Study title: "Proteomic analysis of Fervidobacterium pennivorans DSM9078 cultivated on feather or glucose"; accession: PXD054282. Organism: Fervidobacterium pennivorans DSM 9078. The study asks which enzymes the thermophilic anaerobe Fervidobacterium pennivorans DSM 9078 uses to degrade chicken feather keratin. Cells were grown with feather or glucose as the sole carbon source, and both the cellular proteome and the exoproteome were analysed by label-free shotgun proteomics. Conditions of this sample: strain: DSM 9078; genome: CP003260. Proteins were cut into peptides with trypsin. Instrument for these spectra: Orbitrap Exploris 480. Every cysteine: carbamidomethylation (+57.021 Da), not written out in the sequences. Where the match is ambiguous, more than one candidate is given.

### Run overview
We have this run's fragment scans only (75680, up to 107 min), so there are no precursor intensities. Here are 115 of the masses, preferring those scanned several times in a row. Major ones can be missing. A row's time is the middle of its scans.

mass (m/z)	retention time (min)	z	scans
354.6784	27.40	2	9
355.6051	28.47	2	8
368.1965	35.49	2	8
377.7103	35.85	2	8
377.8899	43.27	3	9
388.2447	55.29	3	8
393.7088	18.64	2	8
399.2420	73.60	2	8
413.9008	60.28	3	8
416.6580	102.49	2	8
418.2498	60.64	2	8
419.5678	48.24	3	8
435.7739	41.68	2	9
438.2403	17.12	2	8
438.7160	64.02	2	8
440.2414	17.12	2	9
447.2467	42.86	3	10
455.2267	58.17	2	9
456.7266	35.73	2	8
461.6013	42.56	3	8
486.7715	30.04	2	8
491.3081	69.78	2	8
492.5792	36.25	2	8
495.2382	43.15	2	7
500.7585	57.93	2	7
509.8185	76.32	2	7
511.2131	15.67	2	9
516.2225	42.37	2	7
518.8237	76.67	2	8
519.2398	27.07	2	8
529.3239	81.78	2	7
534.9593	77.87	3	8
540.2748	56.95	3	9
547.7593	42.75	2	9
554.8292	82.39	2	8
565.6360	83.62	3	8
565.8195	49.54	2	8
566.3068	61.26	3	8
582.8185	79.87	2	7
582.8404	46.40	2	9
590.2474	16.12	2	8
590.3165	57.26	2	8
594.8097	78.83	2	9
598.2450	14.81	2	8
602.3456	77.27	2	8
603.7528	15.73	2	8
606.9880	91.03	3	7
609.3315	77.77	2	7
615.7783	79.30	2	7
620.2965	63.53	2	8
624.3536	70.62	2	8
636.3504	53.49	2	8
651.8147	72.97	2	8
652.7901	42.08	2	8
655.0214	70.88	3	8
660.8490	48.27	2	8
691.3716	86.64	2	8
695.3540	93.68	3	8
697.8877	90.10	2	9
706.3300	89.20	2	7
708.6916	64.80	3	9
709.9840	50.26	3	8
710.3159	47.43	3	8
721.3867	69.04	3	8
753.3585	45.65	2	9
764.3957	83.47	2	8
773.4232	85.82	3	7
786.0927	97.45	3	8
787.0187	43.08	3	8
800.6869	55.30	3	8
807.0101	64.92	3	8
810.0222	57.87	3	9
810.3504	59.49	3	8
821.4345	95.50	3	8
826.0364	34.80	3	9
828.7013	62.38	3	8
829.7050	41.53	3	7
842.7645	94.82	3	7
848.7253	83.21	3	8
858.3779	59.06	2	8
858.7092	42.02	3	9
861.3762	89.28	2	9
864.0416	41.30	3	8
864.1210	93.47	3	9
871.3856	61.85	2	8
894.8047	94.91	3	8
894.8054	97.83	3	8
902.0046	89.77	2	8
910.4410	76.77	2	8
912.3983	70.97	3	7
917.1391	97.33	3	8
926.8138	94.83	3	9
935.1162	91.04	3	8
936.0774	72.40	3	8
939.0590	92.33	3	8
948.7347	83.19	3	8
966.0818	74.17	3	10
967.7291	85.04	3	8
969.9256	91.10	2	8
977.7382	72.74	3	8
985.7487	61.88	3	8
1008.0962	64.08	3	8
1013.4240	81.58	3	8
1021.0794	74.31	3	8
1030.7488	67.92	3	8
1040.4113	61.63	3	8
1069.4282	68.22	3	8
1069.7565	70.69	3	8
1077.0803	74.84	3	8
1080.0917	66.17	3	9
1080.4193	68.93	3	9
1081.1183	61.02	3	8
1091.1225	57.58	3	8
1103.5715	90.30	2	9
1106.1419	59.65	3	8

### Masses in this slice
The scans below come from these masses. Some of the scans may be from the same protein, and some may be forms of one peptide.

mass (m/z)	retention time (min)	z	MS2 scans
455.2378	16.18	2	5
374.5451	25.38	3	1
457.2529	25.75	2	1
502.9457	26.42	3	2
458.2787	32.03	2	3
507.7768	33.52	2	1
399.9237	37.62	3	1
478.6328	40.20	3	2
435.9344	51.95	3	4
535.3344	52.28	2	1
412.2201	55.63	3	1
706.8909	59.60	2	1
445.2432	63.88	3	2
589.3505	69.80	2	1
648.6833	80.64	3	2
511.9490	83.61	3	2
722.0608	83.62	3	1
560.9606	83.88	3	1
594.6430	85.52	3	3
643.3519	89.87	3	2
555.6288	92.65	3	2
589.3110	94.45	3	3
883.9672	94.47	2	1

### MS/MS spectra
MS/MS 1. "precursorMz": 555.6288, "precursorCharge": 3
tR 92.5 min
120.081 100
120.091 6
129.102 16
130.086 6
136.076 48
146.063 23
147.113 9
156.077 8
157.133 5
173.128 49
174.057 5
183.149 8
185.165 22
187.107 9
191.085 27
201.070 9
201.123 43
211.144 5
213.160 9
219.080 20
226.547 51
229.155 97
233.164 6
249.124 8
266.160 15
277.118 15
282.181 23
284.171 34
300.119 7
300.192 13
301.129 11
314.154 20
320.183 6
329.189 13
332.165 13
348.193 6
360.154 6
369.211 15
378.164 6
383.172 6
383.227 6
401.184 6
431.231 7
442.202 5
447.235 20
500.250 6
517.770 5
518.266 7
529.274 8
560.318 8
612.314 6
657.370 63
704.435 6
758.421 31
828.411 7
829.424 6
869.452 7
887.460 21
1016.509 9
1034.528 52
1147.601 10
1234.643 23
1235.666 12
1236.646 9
Plausible peptides: {"MSLVSIFETPLYHK": 0.99}
Protein: Phosphotransacetylase (Ferpe_0345, H9UAE3)
Identified fragments: 120.081 -> immonium F, 129.102 -> y1-H2O, 130.086 -> y1-NH3, 136.076 -> immonium Y, 147.113 -> y1, 173.128 -> internal-SL-CO, 183.149 -> internal-PL-CO, 185.165 -> internal-LV-CO, 187.107 -> internal-VS, 191.085 -> a2, 201.070 -> b2-H2O, 201.123 -> internal-SL, 211.144 -> internal-PL, 213.160 -> internal-LV, 219.080 -> b2, 249.124 -> internal-FE-CO, 266.160 -> y2-H2O, 277.118 -> internal-FE, 282.181 -> internal-SLV-H2O, 284.171 -> y2, 300.192 -> internal-SLV, 301.129 -> internal-YH, 314.154 -> b3-H2O, 329.189 -> y5^2, 332.165 -> b3, 348.193 -> internal-SIF, 360.154 -> internal-FET-H2O, 378.164 -> internal-FET, 431.231 -> b4, 447.235 -> y3, 500.250 -> b5-H2O, 517.770 -> y8^2, 518.266 -> b5, 560.318 -> y4, 657.370 -> y5, 758.421 -> y6, 869.452 -> y7-H2O, 887.460 -> y7, 1016.509 -> y8-H2O, 1034.528 -> y8, 1147.601 -> y9, 1234.643 -> y10

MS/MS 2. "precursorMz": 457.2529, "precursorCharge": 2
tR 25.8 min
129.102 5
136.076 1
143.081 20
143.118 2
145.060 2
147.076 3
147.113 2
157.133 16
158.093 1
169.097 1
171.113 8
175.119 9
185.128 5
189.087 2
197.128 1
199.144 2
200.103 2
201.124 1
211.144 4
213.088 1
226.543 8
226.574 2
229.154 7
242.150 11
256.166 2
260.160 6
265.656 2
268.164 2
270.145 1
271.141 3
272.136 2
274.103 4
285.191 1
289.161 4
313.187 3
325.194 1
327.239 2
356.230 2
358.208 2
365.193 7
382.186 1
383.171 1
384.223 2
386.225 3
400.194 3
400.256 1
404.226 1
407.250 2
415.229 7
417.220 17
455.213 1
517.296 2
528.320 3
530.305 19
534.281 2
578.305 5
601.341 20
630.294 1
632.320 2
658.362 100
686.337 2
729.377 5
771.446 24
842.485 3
Plausible peptides: {"IAPDLEQK": 0.60, "another sequence or form": 0.40}
Protein: Phosphotransacetylase (Ferpe_0345, H9UAE3), if the peptide is right
Identified fragments: 129.102 -> y1-H2O, 147.113 -> y1, 157.133 -> a2, 185.128 -> b2, 365.193 -> y6^2, 517.296 -> y4, 632.320 -> y5, 729.377 -> y6

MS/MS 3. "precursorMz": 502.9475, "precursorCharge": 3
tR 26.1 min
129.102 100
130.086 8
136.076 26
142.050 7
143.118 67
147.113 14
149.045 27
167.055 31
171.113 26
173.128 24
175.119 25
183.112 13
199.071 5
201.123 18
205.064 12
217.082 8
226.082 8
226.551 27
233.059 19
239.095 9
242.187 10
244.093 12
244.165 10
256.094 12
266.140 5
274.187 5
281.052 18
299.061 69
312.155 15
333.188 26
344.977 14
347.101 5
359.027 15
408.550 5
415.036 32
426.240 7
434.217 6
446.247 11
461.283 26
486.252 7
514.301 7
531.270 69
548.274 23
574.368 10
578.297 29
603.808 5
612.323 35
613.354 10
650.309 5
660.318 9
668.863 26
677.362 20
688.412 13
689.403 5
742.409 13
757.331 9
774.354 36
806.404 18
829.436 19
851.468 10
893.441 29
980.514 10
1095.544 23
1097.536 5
Plausible peptides: {"AVLKDEYNLKTGR": 0.99}
Protein: Phosphotransacetylase (Ferpe_0345, H9UAE3)
Identified fragments: 136.076 -> immonium Y, 143.118 -> a2, 171.113 -> b2, 175.119 -> y1, 333.188 -> y3, 408.550 -> y10^3, 426.240 -> y7^2, 446.247 -> y11^3, 461.283 -> y4, 548.274 -> y9^2, 574.368 -> y5, 603.808 -> y10-NH3^2, 612.323 -> y10^2, 668.863 -> y11^2, 688.412 -> y6, 851.468 -> y7, 980.514 -> y8, 1095.544 -> y9
Probable co-eluting peptide: LSEVGM(ox)NLK (2+, m/z 503.77): 147.113 -> y1, 201.123 -> b2, 486.252 -> b5, 578.297 -> y5, 677.362 -> y6, 806.404 -> y7, 893.441 -> y8

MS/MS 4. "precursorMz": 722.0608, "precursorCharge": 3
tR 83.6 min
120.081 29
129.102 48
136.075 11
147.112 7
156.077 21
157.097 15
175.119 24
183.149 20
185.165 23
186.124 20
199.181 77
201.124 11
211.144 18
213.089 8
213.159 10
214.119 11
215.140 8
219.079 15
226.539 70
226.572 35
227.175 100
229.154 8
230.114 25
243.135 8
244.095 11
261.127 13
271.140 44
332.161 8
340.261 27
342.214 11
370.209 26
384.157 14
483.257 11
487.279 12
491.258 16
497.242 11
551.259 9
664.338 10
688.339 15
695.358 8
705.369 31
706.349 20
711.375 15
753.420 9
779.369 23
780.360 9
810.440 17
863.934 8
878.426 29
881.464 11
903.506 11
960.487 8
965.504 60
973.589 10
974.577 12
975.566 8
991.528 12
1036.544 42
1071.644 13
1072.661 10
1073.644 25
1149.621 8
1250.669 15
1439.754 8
Plausible peptides: {"LLIVTDAGMTIAPDLEQKVH": 0.90}
Protein: Phosphotransacetylase (Ferpe_0345, H9UAE3)
Identified fragments: 156.077 -> y1, 199.181 -> a2, 227.175 -> b2, 244.095 -> internal-DAG, 340.261 -> b3, 483.257 -> y8^2, 753.420 -> y6, 960.487 -> y18-H2O^2, 965.504 -> y8, 1036.544 -> y9, 1149.621 -> y10, 1250.669 -> y11

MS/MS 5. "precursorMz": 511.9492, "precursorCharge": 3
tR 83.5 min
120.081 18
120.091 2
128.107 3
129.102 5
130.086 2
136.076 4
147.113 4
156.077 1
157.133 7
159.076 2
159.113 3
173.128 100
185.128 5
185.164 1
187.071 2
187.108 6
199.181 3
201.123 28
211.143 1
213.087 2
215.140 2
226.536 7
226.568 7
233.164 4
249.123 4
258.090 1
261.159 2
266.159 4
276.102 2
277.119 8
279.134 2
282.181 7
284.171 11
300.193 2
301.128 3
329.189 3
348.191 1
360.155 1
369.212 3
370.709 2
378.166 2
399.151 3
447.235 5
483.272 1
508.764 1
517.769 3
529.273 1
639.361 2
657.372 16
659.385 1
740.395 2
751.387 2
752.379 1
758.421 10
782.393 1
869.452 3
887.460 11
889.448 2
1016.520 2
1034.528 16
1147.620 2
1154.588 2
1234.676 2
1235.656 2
Relative to scan 1, this peptide measures about 131.04 Da lighter. Shared peaks include scan 1's y3, y5, y5^2, y6, y7, y8, y8^2 and y9. Moved by the same mass: scan 1's b3 to 201.123 (b2 here), b4 to 300.193 (b3 here).
Plausible peptides: {"SLVSIFETPLYHK": 0.99}
Protein: Phosphotransacetylase (Ferpe_0345, H9UAE3)
Identified fragments: 120.081 -> immonium F, 129.102 -> y1-H2O, 130.086 -> y1-NH3, 136.076 -> immonium Y, 147.113 -> y1, 159.113 -> internal-VS-CO, 173.128 -> a2, 187.108 -> internal-VS, 201.123 -> b2, 211.143 -> internal-PL, 233.164 -> internal-IF-CO, 249.123 -> internal-FE-CO, 261.159 -> internal-IF, 266.159 -> y2-H2O, 277.119 -> internal-FE, 282.181 -> b3-H2O, 284.171 -> y2, 300.193 -> b3, 301.128 -> internal-YH, 329.189 -> y5^2, 348.191 -> internal-SIF, 360.155 -> internal-FET-H2O, 369.212 -> b4-H2O, 370.709 -> y6-H2O^2, 378.166 -> internal-FET, 447.235 -> y3, 508.764 -> y8-H2O^2, 517.769 -> y8^2, 657.372 -> y5, 758.421 -> y6, 869.452 -> y7-H2O, 887.460 -> y7, 1016.520 -> y8-H2O, 1034.528 -> y8, 1147.620 -> y9

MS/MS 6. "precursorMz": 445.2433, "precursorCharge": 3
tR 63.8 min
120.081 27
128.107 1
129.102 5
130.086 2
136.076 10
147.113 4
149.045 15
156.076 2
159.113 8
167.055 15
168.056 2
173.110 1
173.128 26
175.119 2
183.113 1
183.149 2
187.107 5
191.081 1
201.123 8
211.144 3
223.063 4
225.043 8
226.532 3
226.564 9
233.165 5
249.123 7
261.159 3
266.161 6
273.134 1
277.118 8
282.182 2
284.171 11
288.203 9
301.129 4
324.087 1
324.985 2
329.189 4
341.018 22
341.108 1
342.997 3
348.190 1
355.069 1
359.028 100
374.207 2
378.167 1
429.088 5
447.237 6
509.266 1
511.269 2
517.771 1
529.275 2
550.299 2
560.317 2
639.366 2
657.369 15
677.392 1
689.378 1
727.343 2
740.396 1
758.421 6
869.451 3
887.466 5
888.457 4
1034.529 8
Against scan 5, this peptide measures about 200.12 Da lighter. Recurring here: that scan's y2, y3, y5, y5^2, y6, y7, y8 and y8^2.
Plausible peptides: {"VSIFETPLYHK": 0.99}
Protein: Phosphotransacetylase (Ferpe_0345, H9UAE3)
Identified fragments: 120.081 -> immonium F, 129.102 -> y1-H2O, 130.086 -> y1-NH3, 136.076 -> immonium Y, 147.113 -> y1, 159.113 -> a2, 187.107 -> b2, 266.161 -> y2-H2O, 282.182 -> b3-H2O, 284.171 -> y2, 329.189 -> y5^2, 348.190 -> internal-SIF, 374.207 -> internal-PLY, 378.167 -> internal-FET, 447.237 -> y3, 511.269 -> internal-PLYH, 517.771 -> y8^2, 560.317 -> y4, 657.369 -> y5, 740.396 -> y6-H2O, 758.421 -> y6, 869.451 -> y7-H2O, 887.466 -> y7, 1034.529 -> y8

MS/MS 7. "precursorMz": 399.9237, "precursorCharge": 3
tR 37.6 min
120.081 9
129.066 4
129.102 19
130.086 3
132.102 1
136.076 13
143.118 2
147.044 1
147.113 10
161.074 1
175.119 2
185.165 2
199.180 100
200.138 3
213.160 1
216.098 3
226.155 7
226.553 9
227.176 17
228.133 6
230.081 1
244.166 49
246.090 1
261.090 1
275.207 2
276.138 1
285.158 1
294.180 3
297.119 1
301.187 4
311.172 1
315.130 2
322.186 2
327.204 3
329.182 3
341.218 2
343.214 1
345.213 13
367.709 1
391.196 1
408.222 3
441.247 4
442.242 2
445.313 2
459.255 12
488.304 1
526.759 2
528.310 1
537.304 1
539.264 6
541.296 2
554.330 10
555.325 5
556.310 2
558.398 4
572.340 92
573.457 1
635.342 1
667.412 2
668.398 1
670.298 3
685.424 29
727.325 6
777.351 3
Plausible peptides: {"LIENAVLVAKK": 0.70, "another sequence or form": 0.30}
Protein: Phosphotransacetylase (Ferpe_0345, H9UAE3), if the peptide is right
Identified fragments: 129.102 -> y1-H2O, 130.086 -> y1-NH3, 147.113 -> y1, 199.180 -> a2, 227.176 -> b2, 275.207 -> y2, 285.158 -> internal-NAV, 297.119 -> internal-ENA-H2O, 315.130 -> internal-ENA, 445.313 -> y4, 541.296 -> b5, 558.398 -> y5

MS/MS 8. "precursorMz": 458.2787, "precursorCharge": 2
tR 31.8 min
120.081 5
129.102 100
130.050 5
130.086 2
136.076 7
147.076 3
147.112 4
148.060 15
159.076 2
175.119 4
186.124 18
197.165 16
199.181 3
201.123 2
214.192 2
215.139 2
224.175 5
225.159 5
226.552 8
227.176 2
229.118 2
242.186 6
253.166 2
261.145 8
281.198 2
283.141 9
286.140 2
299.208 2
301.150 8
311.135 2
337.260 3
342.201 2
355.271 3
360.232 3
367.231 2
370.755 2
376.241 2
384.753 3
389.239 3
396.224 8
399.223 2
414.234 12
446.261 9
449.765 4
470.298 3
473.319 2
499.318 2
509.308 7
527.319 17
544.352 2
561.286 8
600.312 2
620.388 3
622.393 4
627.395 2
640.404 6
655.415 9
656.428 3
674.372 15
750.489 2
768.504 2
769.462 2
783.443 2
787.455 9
Plausible peptides: {"KIEVVAEK": 0.95}
Protein: a variant or close relative of Phosphotransacetylase (Ferpe_0345, H9UAE3)
Identified fragments: 129.102 -> y1-H2O, 130.086 -> y1-NH3, 147.112 -> y1, 214.192 -> a2, 224.175 -> b2-H2O, 225.159 -> b2-NH3, 242.186 -> b2, 342.201 -> internal-IEV, 399.223 -> internal-EVVA, 446.261 -> y4, 449.765 -> prec-NH3^2, 470.298 -> b4, 527.319 -> y5-H2O, 622.393 -> b6-H2O, 640.404 -> b6, 674.372 -> y6, 787.455 -> y7

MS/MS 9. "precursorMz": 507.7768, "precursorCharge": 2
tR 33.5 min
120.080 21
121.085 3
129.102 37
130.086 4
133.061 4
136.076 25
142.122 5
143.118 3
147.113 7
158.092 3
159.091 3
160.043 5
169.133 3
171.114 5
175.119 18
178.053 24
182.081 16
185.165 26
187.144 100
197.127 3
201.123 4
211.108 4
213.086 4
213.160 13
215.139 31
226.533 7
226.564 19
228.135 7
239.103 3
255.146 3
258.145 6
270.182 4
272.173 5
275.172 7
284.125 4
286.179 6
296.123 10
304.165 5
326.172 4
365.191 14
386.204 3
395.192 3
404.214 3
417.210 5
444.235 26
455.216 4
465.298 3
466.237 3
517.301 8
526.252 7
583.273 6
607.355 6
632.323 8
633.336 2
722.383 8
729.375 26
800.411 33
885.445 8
Plausible peptides: {"TIAPDLEQK": 0.99}
Protein: Phosphotransacetylase (Ferpe_0345, H9UAE3)
Identified fragments: 129.102 -> y1-H2O, 130.086 -> y1-NH3, 147.113 -> y1, 187.144 -> a2, 197.127 -> b2-H2O, 213.086 -> internal-PD, 215.139 -> b2, 258.145 -> y2-NH3, 275.172 -> y2, 284.125 -> internal-APD, 286.179 -> b3, 326.172 -> internal-PDL, 365.191 -> y6^2, 386.204 -> y3-H2O, 404.214 -> y3, 455.216 -> internal-PDLE, 517.301 -> y4, 583.273 -> internal-PDLEQ, 632.323 -> y5, 722.383 -> b7-H2O, 729.375 -> y6, 800.411 -> y7

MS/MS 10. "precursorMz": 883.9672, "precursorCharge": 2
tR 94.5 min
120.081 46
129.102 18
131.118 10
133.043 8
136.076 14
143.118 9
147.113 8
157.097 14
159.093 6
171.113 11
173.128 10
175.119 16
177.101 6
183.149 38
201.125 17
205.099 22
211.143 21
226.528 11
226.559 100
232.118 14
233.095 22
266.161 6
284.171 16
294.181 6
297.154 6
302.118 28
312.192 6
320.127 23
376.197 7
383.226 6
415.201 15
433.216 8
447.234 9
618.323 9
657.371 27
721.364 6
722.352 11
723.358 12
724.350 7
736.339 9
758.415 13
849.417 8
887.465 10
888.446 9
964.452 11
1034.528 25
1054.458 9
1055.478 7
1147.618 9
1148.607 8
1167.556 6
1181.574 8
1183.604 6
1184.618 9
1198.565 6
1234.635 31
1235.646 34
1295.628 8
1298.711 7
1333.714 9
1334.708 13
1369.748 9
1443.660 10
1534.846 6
Plausible peptides: {"TMSLVSIFETPLYHK isolated at M+1": 0.99}
Protein: Phosphotransacetylase (Ferpe_0345, H9UAE3)
Identified fragments: 120.081 -> immonium F, 129.102 -> y1-H2O, 136.076 -> immonium Y, 147.113 -> y1, 205.099 -> a2, 233.095 -> b2, 266.161 -> y2-H2O, 284.171 -> y2, 294.181 -> internal-TPL-H2O, 302.118 -> b3-H2O, 312.192 -> internal-TPL, 320.127 -> b3, 415.201 -> b4-H2O, 447.234 -> y3, 657.371 -> y5, 758.415 -> y6, 887.465 -> y7, 1034.528 -> y8, 1147.618 -> y9, 1234.635 -> y10, 1235.646 -> y10 M+1, 1333.714 -> y11, 1334.708 -> y11 M+1

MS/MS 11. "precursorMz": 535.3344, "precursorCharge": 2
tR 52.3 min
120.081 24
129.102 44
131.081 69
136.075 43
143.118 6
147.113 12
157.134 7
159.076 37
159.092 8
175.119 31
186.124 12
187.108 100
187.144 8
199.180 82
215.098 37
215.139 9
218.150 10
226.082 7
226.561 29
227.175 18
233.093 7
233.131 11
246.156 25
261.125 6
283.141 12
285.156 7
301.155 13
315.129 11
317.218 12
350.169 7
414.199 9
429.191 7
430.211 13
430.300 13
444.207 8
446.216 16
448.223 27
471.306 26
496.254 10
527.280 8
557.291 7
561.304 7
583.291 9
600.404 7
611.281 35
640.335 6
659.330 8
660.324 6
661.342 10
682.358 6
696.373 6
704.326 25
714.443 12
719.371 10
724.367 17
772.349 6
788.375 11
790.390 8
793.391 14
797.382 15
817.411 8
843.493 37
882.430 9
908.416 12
Plausible peptides: {"LIENAVLVAK": 0.95}
Protein: Phosphotransacetylase (Ferpe_0345, H9UAE3)
Identified fragments: 129.102 -> y1-H2O, 147.113 -> y1, 199.180 -> a2, 218.150 -> y2, 227.175 -> b2, 317.218 -> y3, 430.300 -> y4, 600.404 -> y6, 714.443 -> y7, 843.493 -> y8

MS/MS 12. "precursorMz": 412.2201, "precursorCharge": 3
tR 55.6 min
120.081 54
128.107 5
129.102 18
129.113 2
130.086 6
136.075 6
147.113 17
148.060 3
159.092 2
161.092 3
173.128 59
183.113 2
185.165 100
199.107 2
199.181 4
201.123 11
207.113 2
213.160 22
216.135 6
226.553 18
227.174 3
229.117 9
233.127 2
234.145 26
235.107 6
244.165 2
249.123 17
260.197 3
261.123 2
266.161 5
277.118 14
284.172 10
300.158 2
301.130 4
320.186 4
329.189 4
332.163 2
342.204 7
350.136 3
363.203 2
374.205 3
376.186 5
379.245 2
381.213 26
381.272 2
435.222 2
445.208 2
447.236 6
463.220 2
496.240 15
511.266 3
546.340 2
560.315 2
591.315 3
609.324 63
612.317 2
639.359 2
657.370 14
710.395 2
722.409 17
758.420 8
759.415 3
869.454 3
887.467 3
Relative to scan 6, the neutral mass is about 99.07 Da lighter. Recurring here: scan 6's y1, y2, y3, y4, y5, y5^2, y6 and y7.
Plausible peptides: {"SIFETPLYHK": 0.99}
Protein: Phosphotransacetylase (Ferpe_0345, H9UAE3)
Identified fragments: 120.081 -> immonium F, 129.102 -> y1-H2O, 130.086 -> y1-NH3, 136.075 -> immonium Y, 147.113 -> y1, 173.128 -> a2, 183.113 -> b2-H2O, 201.123 -> b2, 266.161 -> y2-H2O, 284.172 -> y2, 329.189 -> y5^2, 374.205 -> internal-PLY, 435.222 -> y7-H2O^2, 447.236 -> y3, 511.266 -> internal-PLYH, 560.315 -> y4, 657.370 -> y5, 758.420 -> y6, 869.454 -> y7-H2O, 887.467 -> y7

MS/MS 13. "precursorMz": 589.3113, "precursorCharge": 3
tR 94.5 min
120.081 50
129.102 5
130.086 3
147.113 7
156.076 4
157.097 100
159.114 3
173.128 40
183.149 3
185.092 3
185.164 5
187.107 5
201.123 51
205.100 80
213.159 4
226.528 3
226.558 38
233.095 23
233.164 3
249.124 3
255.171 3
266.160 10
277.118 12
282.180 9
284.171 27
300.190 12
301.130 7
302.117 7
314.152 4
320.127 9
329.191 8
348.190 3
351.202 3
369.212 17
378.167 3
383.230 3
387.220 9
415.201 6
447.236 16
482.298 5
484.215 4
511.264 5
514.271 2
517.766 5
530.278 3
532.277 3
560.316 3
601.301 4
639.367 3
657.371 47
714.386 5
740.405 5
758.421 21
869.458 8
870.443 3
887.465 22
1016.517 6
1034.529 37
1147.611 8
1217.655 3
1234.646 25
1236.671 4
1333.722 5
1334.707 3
Relative to scan 1, this peptide measures about 101.05 Da heavier. Shared peaks include scan 1's y5, y5^2, y6, y7, y8, y8^2, y9 and y10. Moved by the same mass: that scan's b2 to 320.127 (b3 here), b4 to 532.277 (b5 here).
Plausible peptides: {"TMSLVSIFETPLYHK": 0.99}
Protein: Phosphotransacetylase (Ferpe_0345, H9UAE3)
Identified fragments: 120.081 -> immonium F, 129.102 -> y1-H2O, 130.086 -> y1-NH3, 147.113 -> y1, 159.114 -> internal-VS-CO, 173.128 -> internal-SL-CO, 185.164 -> internal-LV-CO, 187.107 -> internal-VS, 201.123 -> internal-SL, 205.100 -> a2, 213.159 -> internal-LV, 233.095 -> b2, 249.124 -> internal-FE-CO, 266.160 -> y2-H2O, 277.118 -> internal-FE, 282.180 -> internal-SLV-H2O, 284.171 -> y2, 300.190 -> internal-SLV, 301.130 -> internal-YH, 302.117 -> b3-H2O, 320.127 -> b3, 329.191 -> y5^2, 348.190 -> internal-SIF, 378.167 -> internal-FET, 387.220 -> internal-SLVS, 415.201 -> b4-H2O, 447.236 -> y3, 511.264 -> internal-PLYH, 514.271 -> b5-H2O, 517.766 -> y8^2, 532.277 -> b5, 560.316 -> y4, 601.301 -> b6-H2O, 657.371 -> y5, 714.386 -> b7-H2O, 740.405 -> y6-H2O, 758.421 -> y6, 869.458 -> y7-H2O, 870.443 -> y7-NH3, 887.465 -> y7, 1016.517 -> y8-H2O, 1034.529 -> y8, 1147.611 -> y9, 1234.646 -> y10, 1333.722 -> y11

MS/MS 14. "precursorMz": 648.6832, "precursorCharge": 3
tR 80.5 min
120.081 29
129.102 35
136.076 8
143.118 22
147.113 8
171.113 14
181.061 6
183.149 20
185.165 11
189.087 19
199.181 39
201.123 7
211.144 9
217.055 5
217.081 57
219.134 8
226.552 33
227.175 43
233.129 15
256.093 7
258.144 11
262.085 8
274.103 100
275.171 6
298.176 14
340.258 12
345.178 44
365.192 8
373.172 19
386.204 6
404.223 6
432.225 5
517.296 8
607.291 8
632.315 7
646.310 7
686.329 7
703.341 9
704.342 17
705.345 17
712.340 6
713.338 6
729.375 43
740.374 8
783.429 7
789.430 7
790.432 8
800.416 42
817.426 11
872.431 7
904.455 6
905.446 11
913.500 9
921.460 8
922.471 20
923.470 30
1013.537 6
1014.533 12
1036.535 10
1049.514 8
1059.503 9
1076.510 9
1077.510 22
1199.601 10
Relative to scan 9, this peptide measures about 929.49 Da heavier. Shared peaks include scan 9's y1, y2, y4, y5, y6, y6^2 and y7.
Plausible peptides: {"LLIVTDAGM(ox)TIAPDLEQK": 0.99}
Protein: Phosphotransacetylase (Ferpe_0345, H9UAE3)
Identified fragments: 129.102 -> y1-H2O, 147.113 -> y1, 199.181 -> a2, 227.175 -> b2, 258.144 -> y2-NH3, 275.171 -> y2, 340.258 -> b3, 365.192 -> y6^2, 386.204 -> y3-H2O, 517.296 -> y4, 632.315 -> y5, 712.340 -> y6-NH3, 729.375 -> y6, 800.416 -> y7, 913.500 -> y8, 1013.537 -> b10-H2O, 1014.533 -> y9

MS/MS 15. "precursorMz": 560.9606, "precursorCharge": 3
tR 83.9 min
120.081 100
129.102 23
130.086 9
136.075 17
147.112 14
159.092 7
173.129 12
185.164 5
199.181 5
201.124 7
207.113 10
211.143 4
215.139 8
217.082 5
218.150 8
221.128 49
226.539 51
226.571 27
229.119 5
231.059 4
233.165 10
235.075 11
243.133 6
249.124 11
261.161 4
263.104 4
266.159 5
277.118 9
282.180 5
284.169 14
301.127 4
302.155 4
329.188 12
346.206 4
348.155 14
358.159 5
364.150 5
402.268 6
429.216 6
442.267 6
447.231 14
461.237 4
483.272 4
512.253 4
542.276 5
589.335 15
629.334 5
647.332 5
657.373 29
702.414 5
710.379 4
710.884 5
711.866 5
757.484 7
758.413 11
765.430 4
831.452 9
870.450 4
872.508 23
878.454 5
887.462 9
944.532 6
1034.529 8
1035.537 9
Against scan 1, the neutral mass is about 16.00 Da heavier. Recurring here: scan 1's y1, y2, y5, y5^2, y6, y7 and y8. Moved by the same mass: that scan's b2 to 235.075, b3 to 348.155, b4 to 447.231.
Plausible peptides: {"M(ox)SLVSIFETPLYHK": 0.99}
Protein: Phosphotransacetylase (Ferpe_0345, H9UAE3)
Identified fragments: 120.081 -> immonium F, 129.102 -> y1-H2O, 130.086 -> y1-NH3, 136.075 -> immonium Y, 147.112 -> y1, 235.075 -> b2, 266.159 -> y2-H2O, 284.169 -> y2, 329.188 -> y5^2, 348.155 -> b3, 429.216 -> b4-H2O, 447.231 -> b4, 629.334 -> b6-H2O, 647.332 -> b6, 657.373 -> y5, 758.413 -> y6, 870.450 -> y7-NH3, 887.462 -> y7, 1034.529 -> y8, 1035.537 -> y8 M+1

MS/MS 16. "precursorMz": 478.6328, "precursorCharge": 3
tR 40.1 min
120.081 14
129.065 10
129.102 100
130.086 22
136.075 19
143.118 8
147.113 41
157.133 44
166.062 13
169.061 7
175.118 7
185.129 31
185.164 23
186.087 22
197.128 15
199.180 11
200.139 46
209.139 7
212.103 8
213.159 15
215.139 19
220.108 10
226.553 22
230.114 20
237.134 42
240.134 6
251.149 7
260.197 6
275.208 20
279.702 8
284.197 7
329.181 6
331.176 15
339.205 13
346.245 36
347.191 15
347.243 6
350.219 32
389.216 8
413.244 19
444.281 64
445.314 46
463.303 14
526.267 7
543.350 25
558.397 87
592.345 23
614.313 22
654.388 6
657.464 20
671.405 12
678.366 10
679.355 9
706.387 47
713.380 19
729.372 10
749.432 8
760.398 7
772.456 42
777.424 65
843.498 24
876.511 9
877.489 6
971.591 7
Plausible peptides: {"VHLIENAVLVAKK": 0.99}
Protein: Phosphotransacetylase (Ferpe_0345, H9UAE3)
Identified fragments: 129.102 -> y1-H2O, 130.086 -> y1-NH3, 147.113 -> y1, 209.139 -> a2, 237.134 -> b2, 275.208 -> y2, 279.702 -> y5^2, 284.197 -> internal-AVL, 346.245 -> y3, 350.219 -> b3, 389.216 -> b7^2, 445.314 -> y4, 463.303 -> b4, 558.397 -> y5, 592.345 -> b5, 657.464 -> y6, 706.387 -> b6, 749.432 -> a7, 760.398 -> b7-NH3, 777.424 -> b7, 971.591 -> y9
Probable co-eluting peptide: LATQVPSIK (2+, m/z 478.79): 185.129 -> b2, 260.197 -> y2, 444.281 -> y4, 543.350 -> y5, 671.405 -> y6, 772.456 -> y7, 843.498 -> y8

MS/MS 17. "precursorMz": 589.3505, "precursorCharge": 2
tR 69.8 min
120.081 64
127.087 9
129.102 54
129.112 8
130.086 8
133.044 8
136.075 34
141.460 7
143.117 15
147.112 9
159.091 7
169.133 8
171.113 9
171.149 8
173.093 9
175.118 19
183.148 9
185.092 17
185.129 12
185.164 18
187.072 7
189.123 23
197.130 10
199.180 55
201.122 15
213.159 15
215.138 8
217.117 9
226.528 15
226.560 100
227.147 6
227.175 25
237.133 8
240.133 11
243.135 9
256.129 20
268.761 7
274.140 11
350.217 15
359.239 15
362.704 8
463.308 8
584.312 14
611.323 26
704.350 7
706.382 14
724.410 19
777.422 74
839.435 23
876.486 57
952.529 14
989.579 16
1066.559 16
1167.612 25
Compared with scan 16, this peptide measures about 256.19 Da lighter. Recurring here: that scan's b2, b3, b4, b6 and b7. Shifted by that mass: that scan's y4 to 189.123 (y2 here).
Plausible peptides: {"VHLIENAVLVA": 0.99}
Protein: Phosphotransacetylase (Ferpe_0345, H9UAE3)
Identified fragments: 171.113 -> y2-H2O, 189.123 -> y2, 237.133 -> b2, 350.217 -> b3, 463.308 -> b4, 706.382 -> b6, 777.422 -> b7, 876.486 -> b8, 989.579 -> b9

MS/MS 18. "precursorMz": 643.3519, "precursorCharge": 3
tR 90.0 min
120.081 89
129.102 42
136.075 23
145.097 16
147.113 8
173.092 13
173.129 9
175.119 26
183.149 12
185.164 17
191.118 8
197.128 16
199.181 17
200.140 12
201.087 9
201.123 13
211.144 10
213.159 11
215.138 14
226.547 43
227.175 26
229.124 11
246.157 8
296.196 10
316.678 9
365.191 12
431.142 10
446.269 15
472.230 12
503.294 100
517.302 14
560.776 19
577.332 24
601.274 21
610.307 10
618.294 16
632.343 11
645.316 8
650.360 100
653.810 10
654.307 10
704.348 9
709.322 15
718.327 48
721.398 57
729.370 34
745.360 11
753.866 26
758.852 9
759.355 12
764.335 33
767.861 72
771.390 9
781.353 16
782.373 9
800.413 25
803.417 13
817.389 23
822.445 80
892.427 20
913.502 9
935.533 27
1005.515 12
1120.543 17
Against scan 14, this peptide measures about 15.99 Da lighter. Shared peaks include scan 14's b2, y1, y4, y6, y6^2, y7 and y8.
Plausible peptides: {"LLIVTDAGMTIAPDLEQK": 0.90}
Protein: Phosphotransacetylase (Ferpe_0345, H9UAE3)
Identified fragments: 129.102 -> y1-H2O, 147.113 -> y1, 199.181 -> a2, 227.175 -> b2, 365.191 -> y6^2, 517.302 -> y4, 729.370 -> y6, 745.360 -> y14^2, 800.413 -> y7, 913.502 -> y8

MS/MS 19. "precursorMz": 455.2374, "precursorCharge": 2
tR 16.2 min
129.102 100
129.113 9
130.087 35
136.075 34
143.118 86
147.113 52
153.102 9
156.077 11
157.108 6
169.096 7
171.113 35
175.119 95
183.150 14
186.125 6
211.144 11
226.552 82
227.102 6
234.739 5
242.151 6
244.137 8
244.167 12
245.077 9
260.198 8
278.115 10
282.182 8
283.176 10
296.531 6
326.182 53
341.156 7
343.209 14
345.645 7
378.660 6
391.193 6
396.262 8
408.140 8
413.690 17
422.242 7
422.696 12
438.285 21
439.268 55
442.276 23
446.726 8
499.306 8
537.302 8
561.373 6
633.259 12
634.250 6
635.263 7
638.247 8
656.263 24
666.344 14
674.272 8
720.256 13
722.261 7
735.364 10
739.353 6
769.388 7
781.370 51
Plausible peptides: {"KDEYNLK": 0.98}
Protein: Phosphotransacetylase (Ferpe_0345, H9UAE3)
Identified fragments: 129.102 -> y1-H2O, 130.087 -> y1-NH3, 136.075 -> immonium Y, 147.113 -> y1, 227.102 -> b2-NH3, 260.198 -> y2, 391.193 -> y6^2, 408.140 -> internal-DEY, 446.726 -> prec-NH3^2, 537.302 -> y4, 633.259 -> b5-NH3, 666.344 -> y5, 781.370 -> y6

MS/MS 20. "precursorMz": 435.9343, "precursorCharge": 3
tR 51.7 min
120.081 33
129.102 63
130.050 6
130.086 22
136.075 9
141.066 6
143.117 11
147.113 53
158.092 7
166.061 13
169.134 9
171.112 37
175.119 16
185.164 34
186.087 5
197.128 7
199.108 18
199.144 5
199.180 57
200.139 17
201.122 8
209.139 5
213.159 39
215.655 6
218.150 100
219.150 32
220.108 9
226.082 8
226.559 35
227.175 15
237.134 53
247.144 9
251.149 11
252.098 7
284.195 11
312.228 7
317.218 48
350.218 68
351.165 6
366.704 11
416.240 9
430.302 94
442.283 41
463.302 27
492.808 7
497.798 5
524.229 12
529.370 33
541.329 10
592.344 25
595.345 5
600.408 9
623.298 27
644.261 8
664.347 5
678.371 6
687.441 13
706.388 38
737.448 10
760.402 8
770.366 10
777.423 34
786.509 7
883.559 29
Relative to scan 17, the neutral mass is about 128.09 Da heavier. Recurring here: scan 17's b2, b3, b4, b6 and b7. Moved by the same mass: that scan's y2 to 317.218 (y3 here).
Plausible peptides: {"VHLIENAVLVAK": 0.99}
Protein: Phosphotransacetylase (Ferpe_0345, H9UAE3)
Identified fragments: 129.102 -> y1-H2O, 130.086 -> y1-NH3, 143.117 -> internal-AV-CO, 147.113 -> y1, 158.092 -> internal-NA-CO, 171.112 -> internal-AV, 185.164 -> internal-VL-CO, 186.087 -> internal-NA, 199.180 -> internal-LI-CO, 200.139 -> y2-H2O, 201.122 -> y2-NH3, 209.139 -> a2, 213.159 -> internal-VL, 215.655 -> y4^2, 218.150 -> y2, 227.175 -> internal-LI, 237.134 -> b2, 251.149 -> internal-HL, 284.195 -> internal-AVL, 312.228 -> internal-VLV, 317.218 -> y3, 350.218 -> b3, 430.302 -> y4, 463.302 -> b4, 529.370 -> y5, 592.344 -> b5, 595.345 -> y11-NH3^2, 600.408 -> y6, 706.388 -> b6, 760.402 -> b7-NH3, 777.423 -> b7

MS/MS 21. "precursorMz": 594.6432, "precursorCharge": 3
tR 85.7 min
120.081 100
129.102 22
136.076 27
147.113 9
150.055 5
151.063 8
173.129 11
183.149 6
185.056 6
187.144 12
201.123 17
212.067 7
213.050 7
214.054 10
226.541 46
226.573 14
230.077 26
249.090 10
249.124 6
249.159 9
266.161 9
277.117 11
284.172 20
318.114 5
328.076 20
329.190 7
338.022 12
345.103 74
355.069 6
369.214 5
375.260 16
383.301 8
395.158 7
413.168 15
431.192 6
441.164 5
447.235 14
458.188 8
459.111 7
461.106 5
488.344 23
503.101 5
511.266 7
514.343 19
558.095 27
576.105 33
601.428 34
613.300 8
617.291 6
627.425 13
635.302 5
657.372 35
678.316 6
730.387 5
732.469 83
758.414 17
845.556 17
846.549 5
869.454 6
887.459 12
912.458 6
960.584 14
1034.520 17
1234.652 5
Compared with scan 13, this peptide measures about 16.00 Da heavier. The peaks in common include that scan's y2, y3, y5, y5^2, y6, y7, y8 and y10. Moved by the same mass: that scan's b2 to 249.090.
Plausible peptides: {"TM(ox)SLVSIFETPLYHK": 0.99}
Protein: Phosphotransacetylase (Ferpe_0345, H9UAE3)
Identified fragments: 120.081 -> immonium F, 129.102 -> y1-H2O, 136.076 -> immonium Y, 147.113 -> y1, 249.090 -> b2, 266.161 -> y2-H2O, 284.172 -> y2, 318.114 -> b3-H2O, 329.190 -> y5^2, 431.192 -> b4-H2O, 447.235 -> y3, 511.266 -> internal-PLYH, 617.291 -> b6-H2O, 635.302 -> b6, 657.372 -> y5, 730.387 -> b7-H2O, 758.414 -> y6, 869.454 -> y7-H2O, 887.459 -> y7, 1034.520 -> y8, 1234.652 -> y10

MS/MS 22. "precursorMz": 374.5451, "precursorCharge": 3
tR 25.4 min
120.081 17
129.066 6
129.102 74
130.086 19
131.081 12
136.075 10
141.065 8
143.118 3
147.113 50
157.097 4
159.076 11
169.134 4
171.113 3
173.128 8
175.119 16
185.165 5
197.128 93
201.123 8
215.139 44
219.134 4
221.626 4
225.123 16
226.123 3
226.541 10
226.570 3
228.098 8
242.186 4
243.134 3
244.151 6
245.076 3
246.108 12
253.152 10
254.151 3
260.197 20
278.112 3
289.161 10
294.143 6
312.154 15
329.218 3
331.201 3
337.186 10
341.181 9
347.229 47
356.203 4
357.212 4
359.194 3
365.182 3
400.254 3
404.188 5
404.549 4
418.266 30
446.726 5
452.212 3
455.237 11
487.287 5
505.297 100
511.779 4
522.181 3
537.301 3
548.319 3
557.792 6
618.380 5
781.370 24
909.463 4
Against scan 19, this peptide measures about 212.15 Da heavier. Recurring here: scan 19's y1, y2, y4 and y6.
Plausible peptides: {"VLKDEYNLK": 0.99}
Protein: Phosphotransacetylase (Ferpe_0345, H9UAE3)
Identified fragments: 129.102 -> y1-H2O, 130.086 -> y1-NH3, 136.075 -> immonium Y, 147.113 -> y1, 185.165 -> a2, 242.186 -> y2-H2O, 260.197 -> y2, 357.212 -> y3-NH3, 446.726 -> y7-NH3^2, 455.237 -> y7^2, 511.779 -> y8^2, 537.301 -> y4, 781.370 -> y6, 909.463 -> y7

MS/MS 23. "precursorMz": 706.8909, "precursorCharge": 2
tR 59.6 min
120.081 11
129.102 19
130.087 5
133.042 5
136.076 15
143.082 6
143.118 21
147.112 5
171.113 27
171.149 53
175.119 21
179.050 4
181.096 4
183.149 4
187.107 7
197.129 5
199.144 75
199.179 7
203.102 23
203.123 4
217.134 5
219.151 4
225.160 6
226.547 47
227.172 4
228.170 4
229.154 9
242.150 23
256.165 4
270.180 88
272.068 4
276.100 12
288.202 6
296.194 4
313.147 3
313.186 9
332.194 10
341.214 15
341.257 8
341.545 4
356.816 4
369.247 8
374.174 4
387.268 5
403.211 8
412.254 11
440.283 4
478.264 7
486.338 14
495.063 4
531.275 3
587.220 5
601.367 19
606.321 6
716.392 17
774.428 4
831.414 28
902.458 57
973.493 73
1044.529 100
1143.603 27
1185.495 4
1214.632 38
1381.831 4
Plausible peptides: {"VVAVAAADDDVVLR": 0.99}
Protein: Phosphotransacetylase (Ferpe_0345, H9UAE3)
Identified fragments: 143.082 -> internal-AA, 143.118 -> internal-VA-CO, 171.113 -> internal-VA, 171.149 -> a2, 175.119 -> y1, 199.144 -> b2, 242.150 -> internal-AVA, 270.180 -> b3, 288.202 -> y2, 313.186 -> internal-AVAA, 369.247 -> b4, 387.268 -> y3, 440.283 -> b5, 486.338 -> y4, 601.367 -> y5, 716.392 -> y6, 831.414 -> y7, 902.458 -> y8, 973.493 -> y9, 1044.529 -> y10, 1143.603 -> y11, 1214.632 -> y12

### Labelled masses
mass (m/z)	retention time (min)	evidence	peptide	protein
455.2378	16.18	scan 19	KDEYNLK	Phosphotransacetylase (H9UAE3)
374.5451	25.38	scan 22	VLKDEYNLK	Phosphotransacetylase (H9UAE3)
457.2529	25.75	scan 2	IAPDLEQK (uncertain)	Phosphotransacetylase (H9UAE3), if the peptide is right
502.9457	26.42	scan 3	AVLKDEYNLKTGR	Phosphotransacetylase (H9UAE3)
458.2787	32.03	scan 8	KIEVVAEK	a variant or close relative of Phosphotransacetylase (H9UAE3)
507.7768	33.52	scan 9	TIAPDLEQK	Phosphotransacetylase (H9UAE3)
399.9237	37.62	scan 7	LIENAVLVAKK (uncertain)	Phosphotransacetylase (H9UAE3), if the peptide is right
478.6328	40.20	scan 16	VHLIENAVLVAKK	Phosphotransacetylase (H9UAE3)
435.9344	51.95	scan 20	VHLIENAVLVAK	Phosphotransacetylase (H9UAE3)
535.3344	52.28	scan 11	LIENAVLVAK	Phosphotransacetylase (H9UAE3)
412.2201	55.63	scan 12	SIFETPLYHK	Phosphotransacetylase (H9UAE3)
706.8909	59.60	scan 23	VVAVAAADDDVVLR	Phosphotransacetylase (H9UAE3)
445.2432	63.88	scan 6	VSIFETPLYHK	Phosphotransacetylase (H9UAE3)
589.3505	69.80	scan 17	VHLIENAVLVA	Phosphotransacetylase (H9UAE3)
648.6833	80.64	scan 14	LLIVTDAGM(ox)TIAPDLEQK	Phosphotransacetylase (H9UAE3)
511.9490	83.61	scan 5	SLVSIFETPLYHK	Phosphotransacetylase (H9UAE3)
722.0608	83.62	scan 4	LLIVTDAGMTIAPDLEQKVH	Phosphotransacetylase (H9UAE3)
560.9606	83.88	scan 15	M(ox)SLVSIFETPLYHK	Phosphotransacetylase (H9UAE3)
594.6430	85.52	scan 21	TM(ox)SLVSIFETPLYHK	Phosphotransacetylase (H9UAE3)
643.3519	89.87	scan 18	LLIVTDAGMTIAPDLEQK	Phosphotransacetylase (H9UAE3)
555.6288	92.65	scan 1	MSLVSIFETPLYHK	Phosphotransacetylase (H9UAE3)
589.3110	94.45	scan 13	TMSLVSIFETPLYHK	Phosphotransacetylase (H9UAE3)
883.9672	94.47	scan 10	TMSLVSIFETPLYHK isolated at M+1	Phosphotransacetylase (H9UAE3)

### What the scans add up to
- Scans 1, 3, 4, 5, 6, 8, 9, 10, 11, 12, 13, 14, 15, 16, 17, 18, 19, 20, 21, 22 and 23: 17 peptides of Phosphotransacetylase (Ferpe_0345, H9UAE3) or of its close relatives. Scans 2 and 7 may belong here too.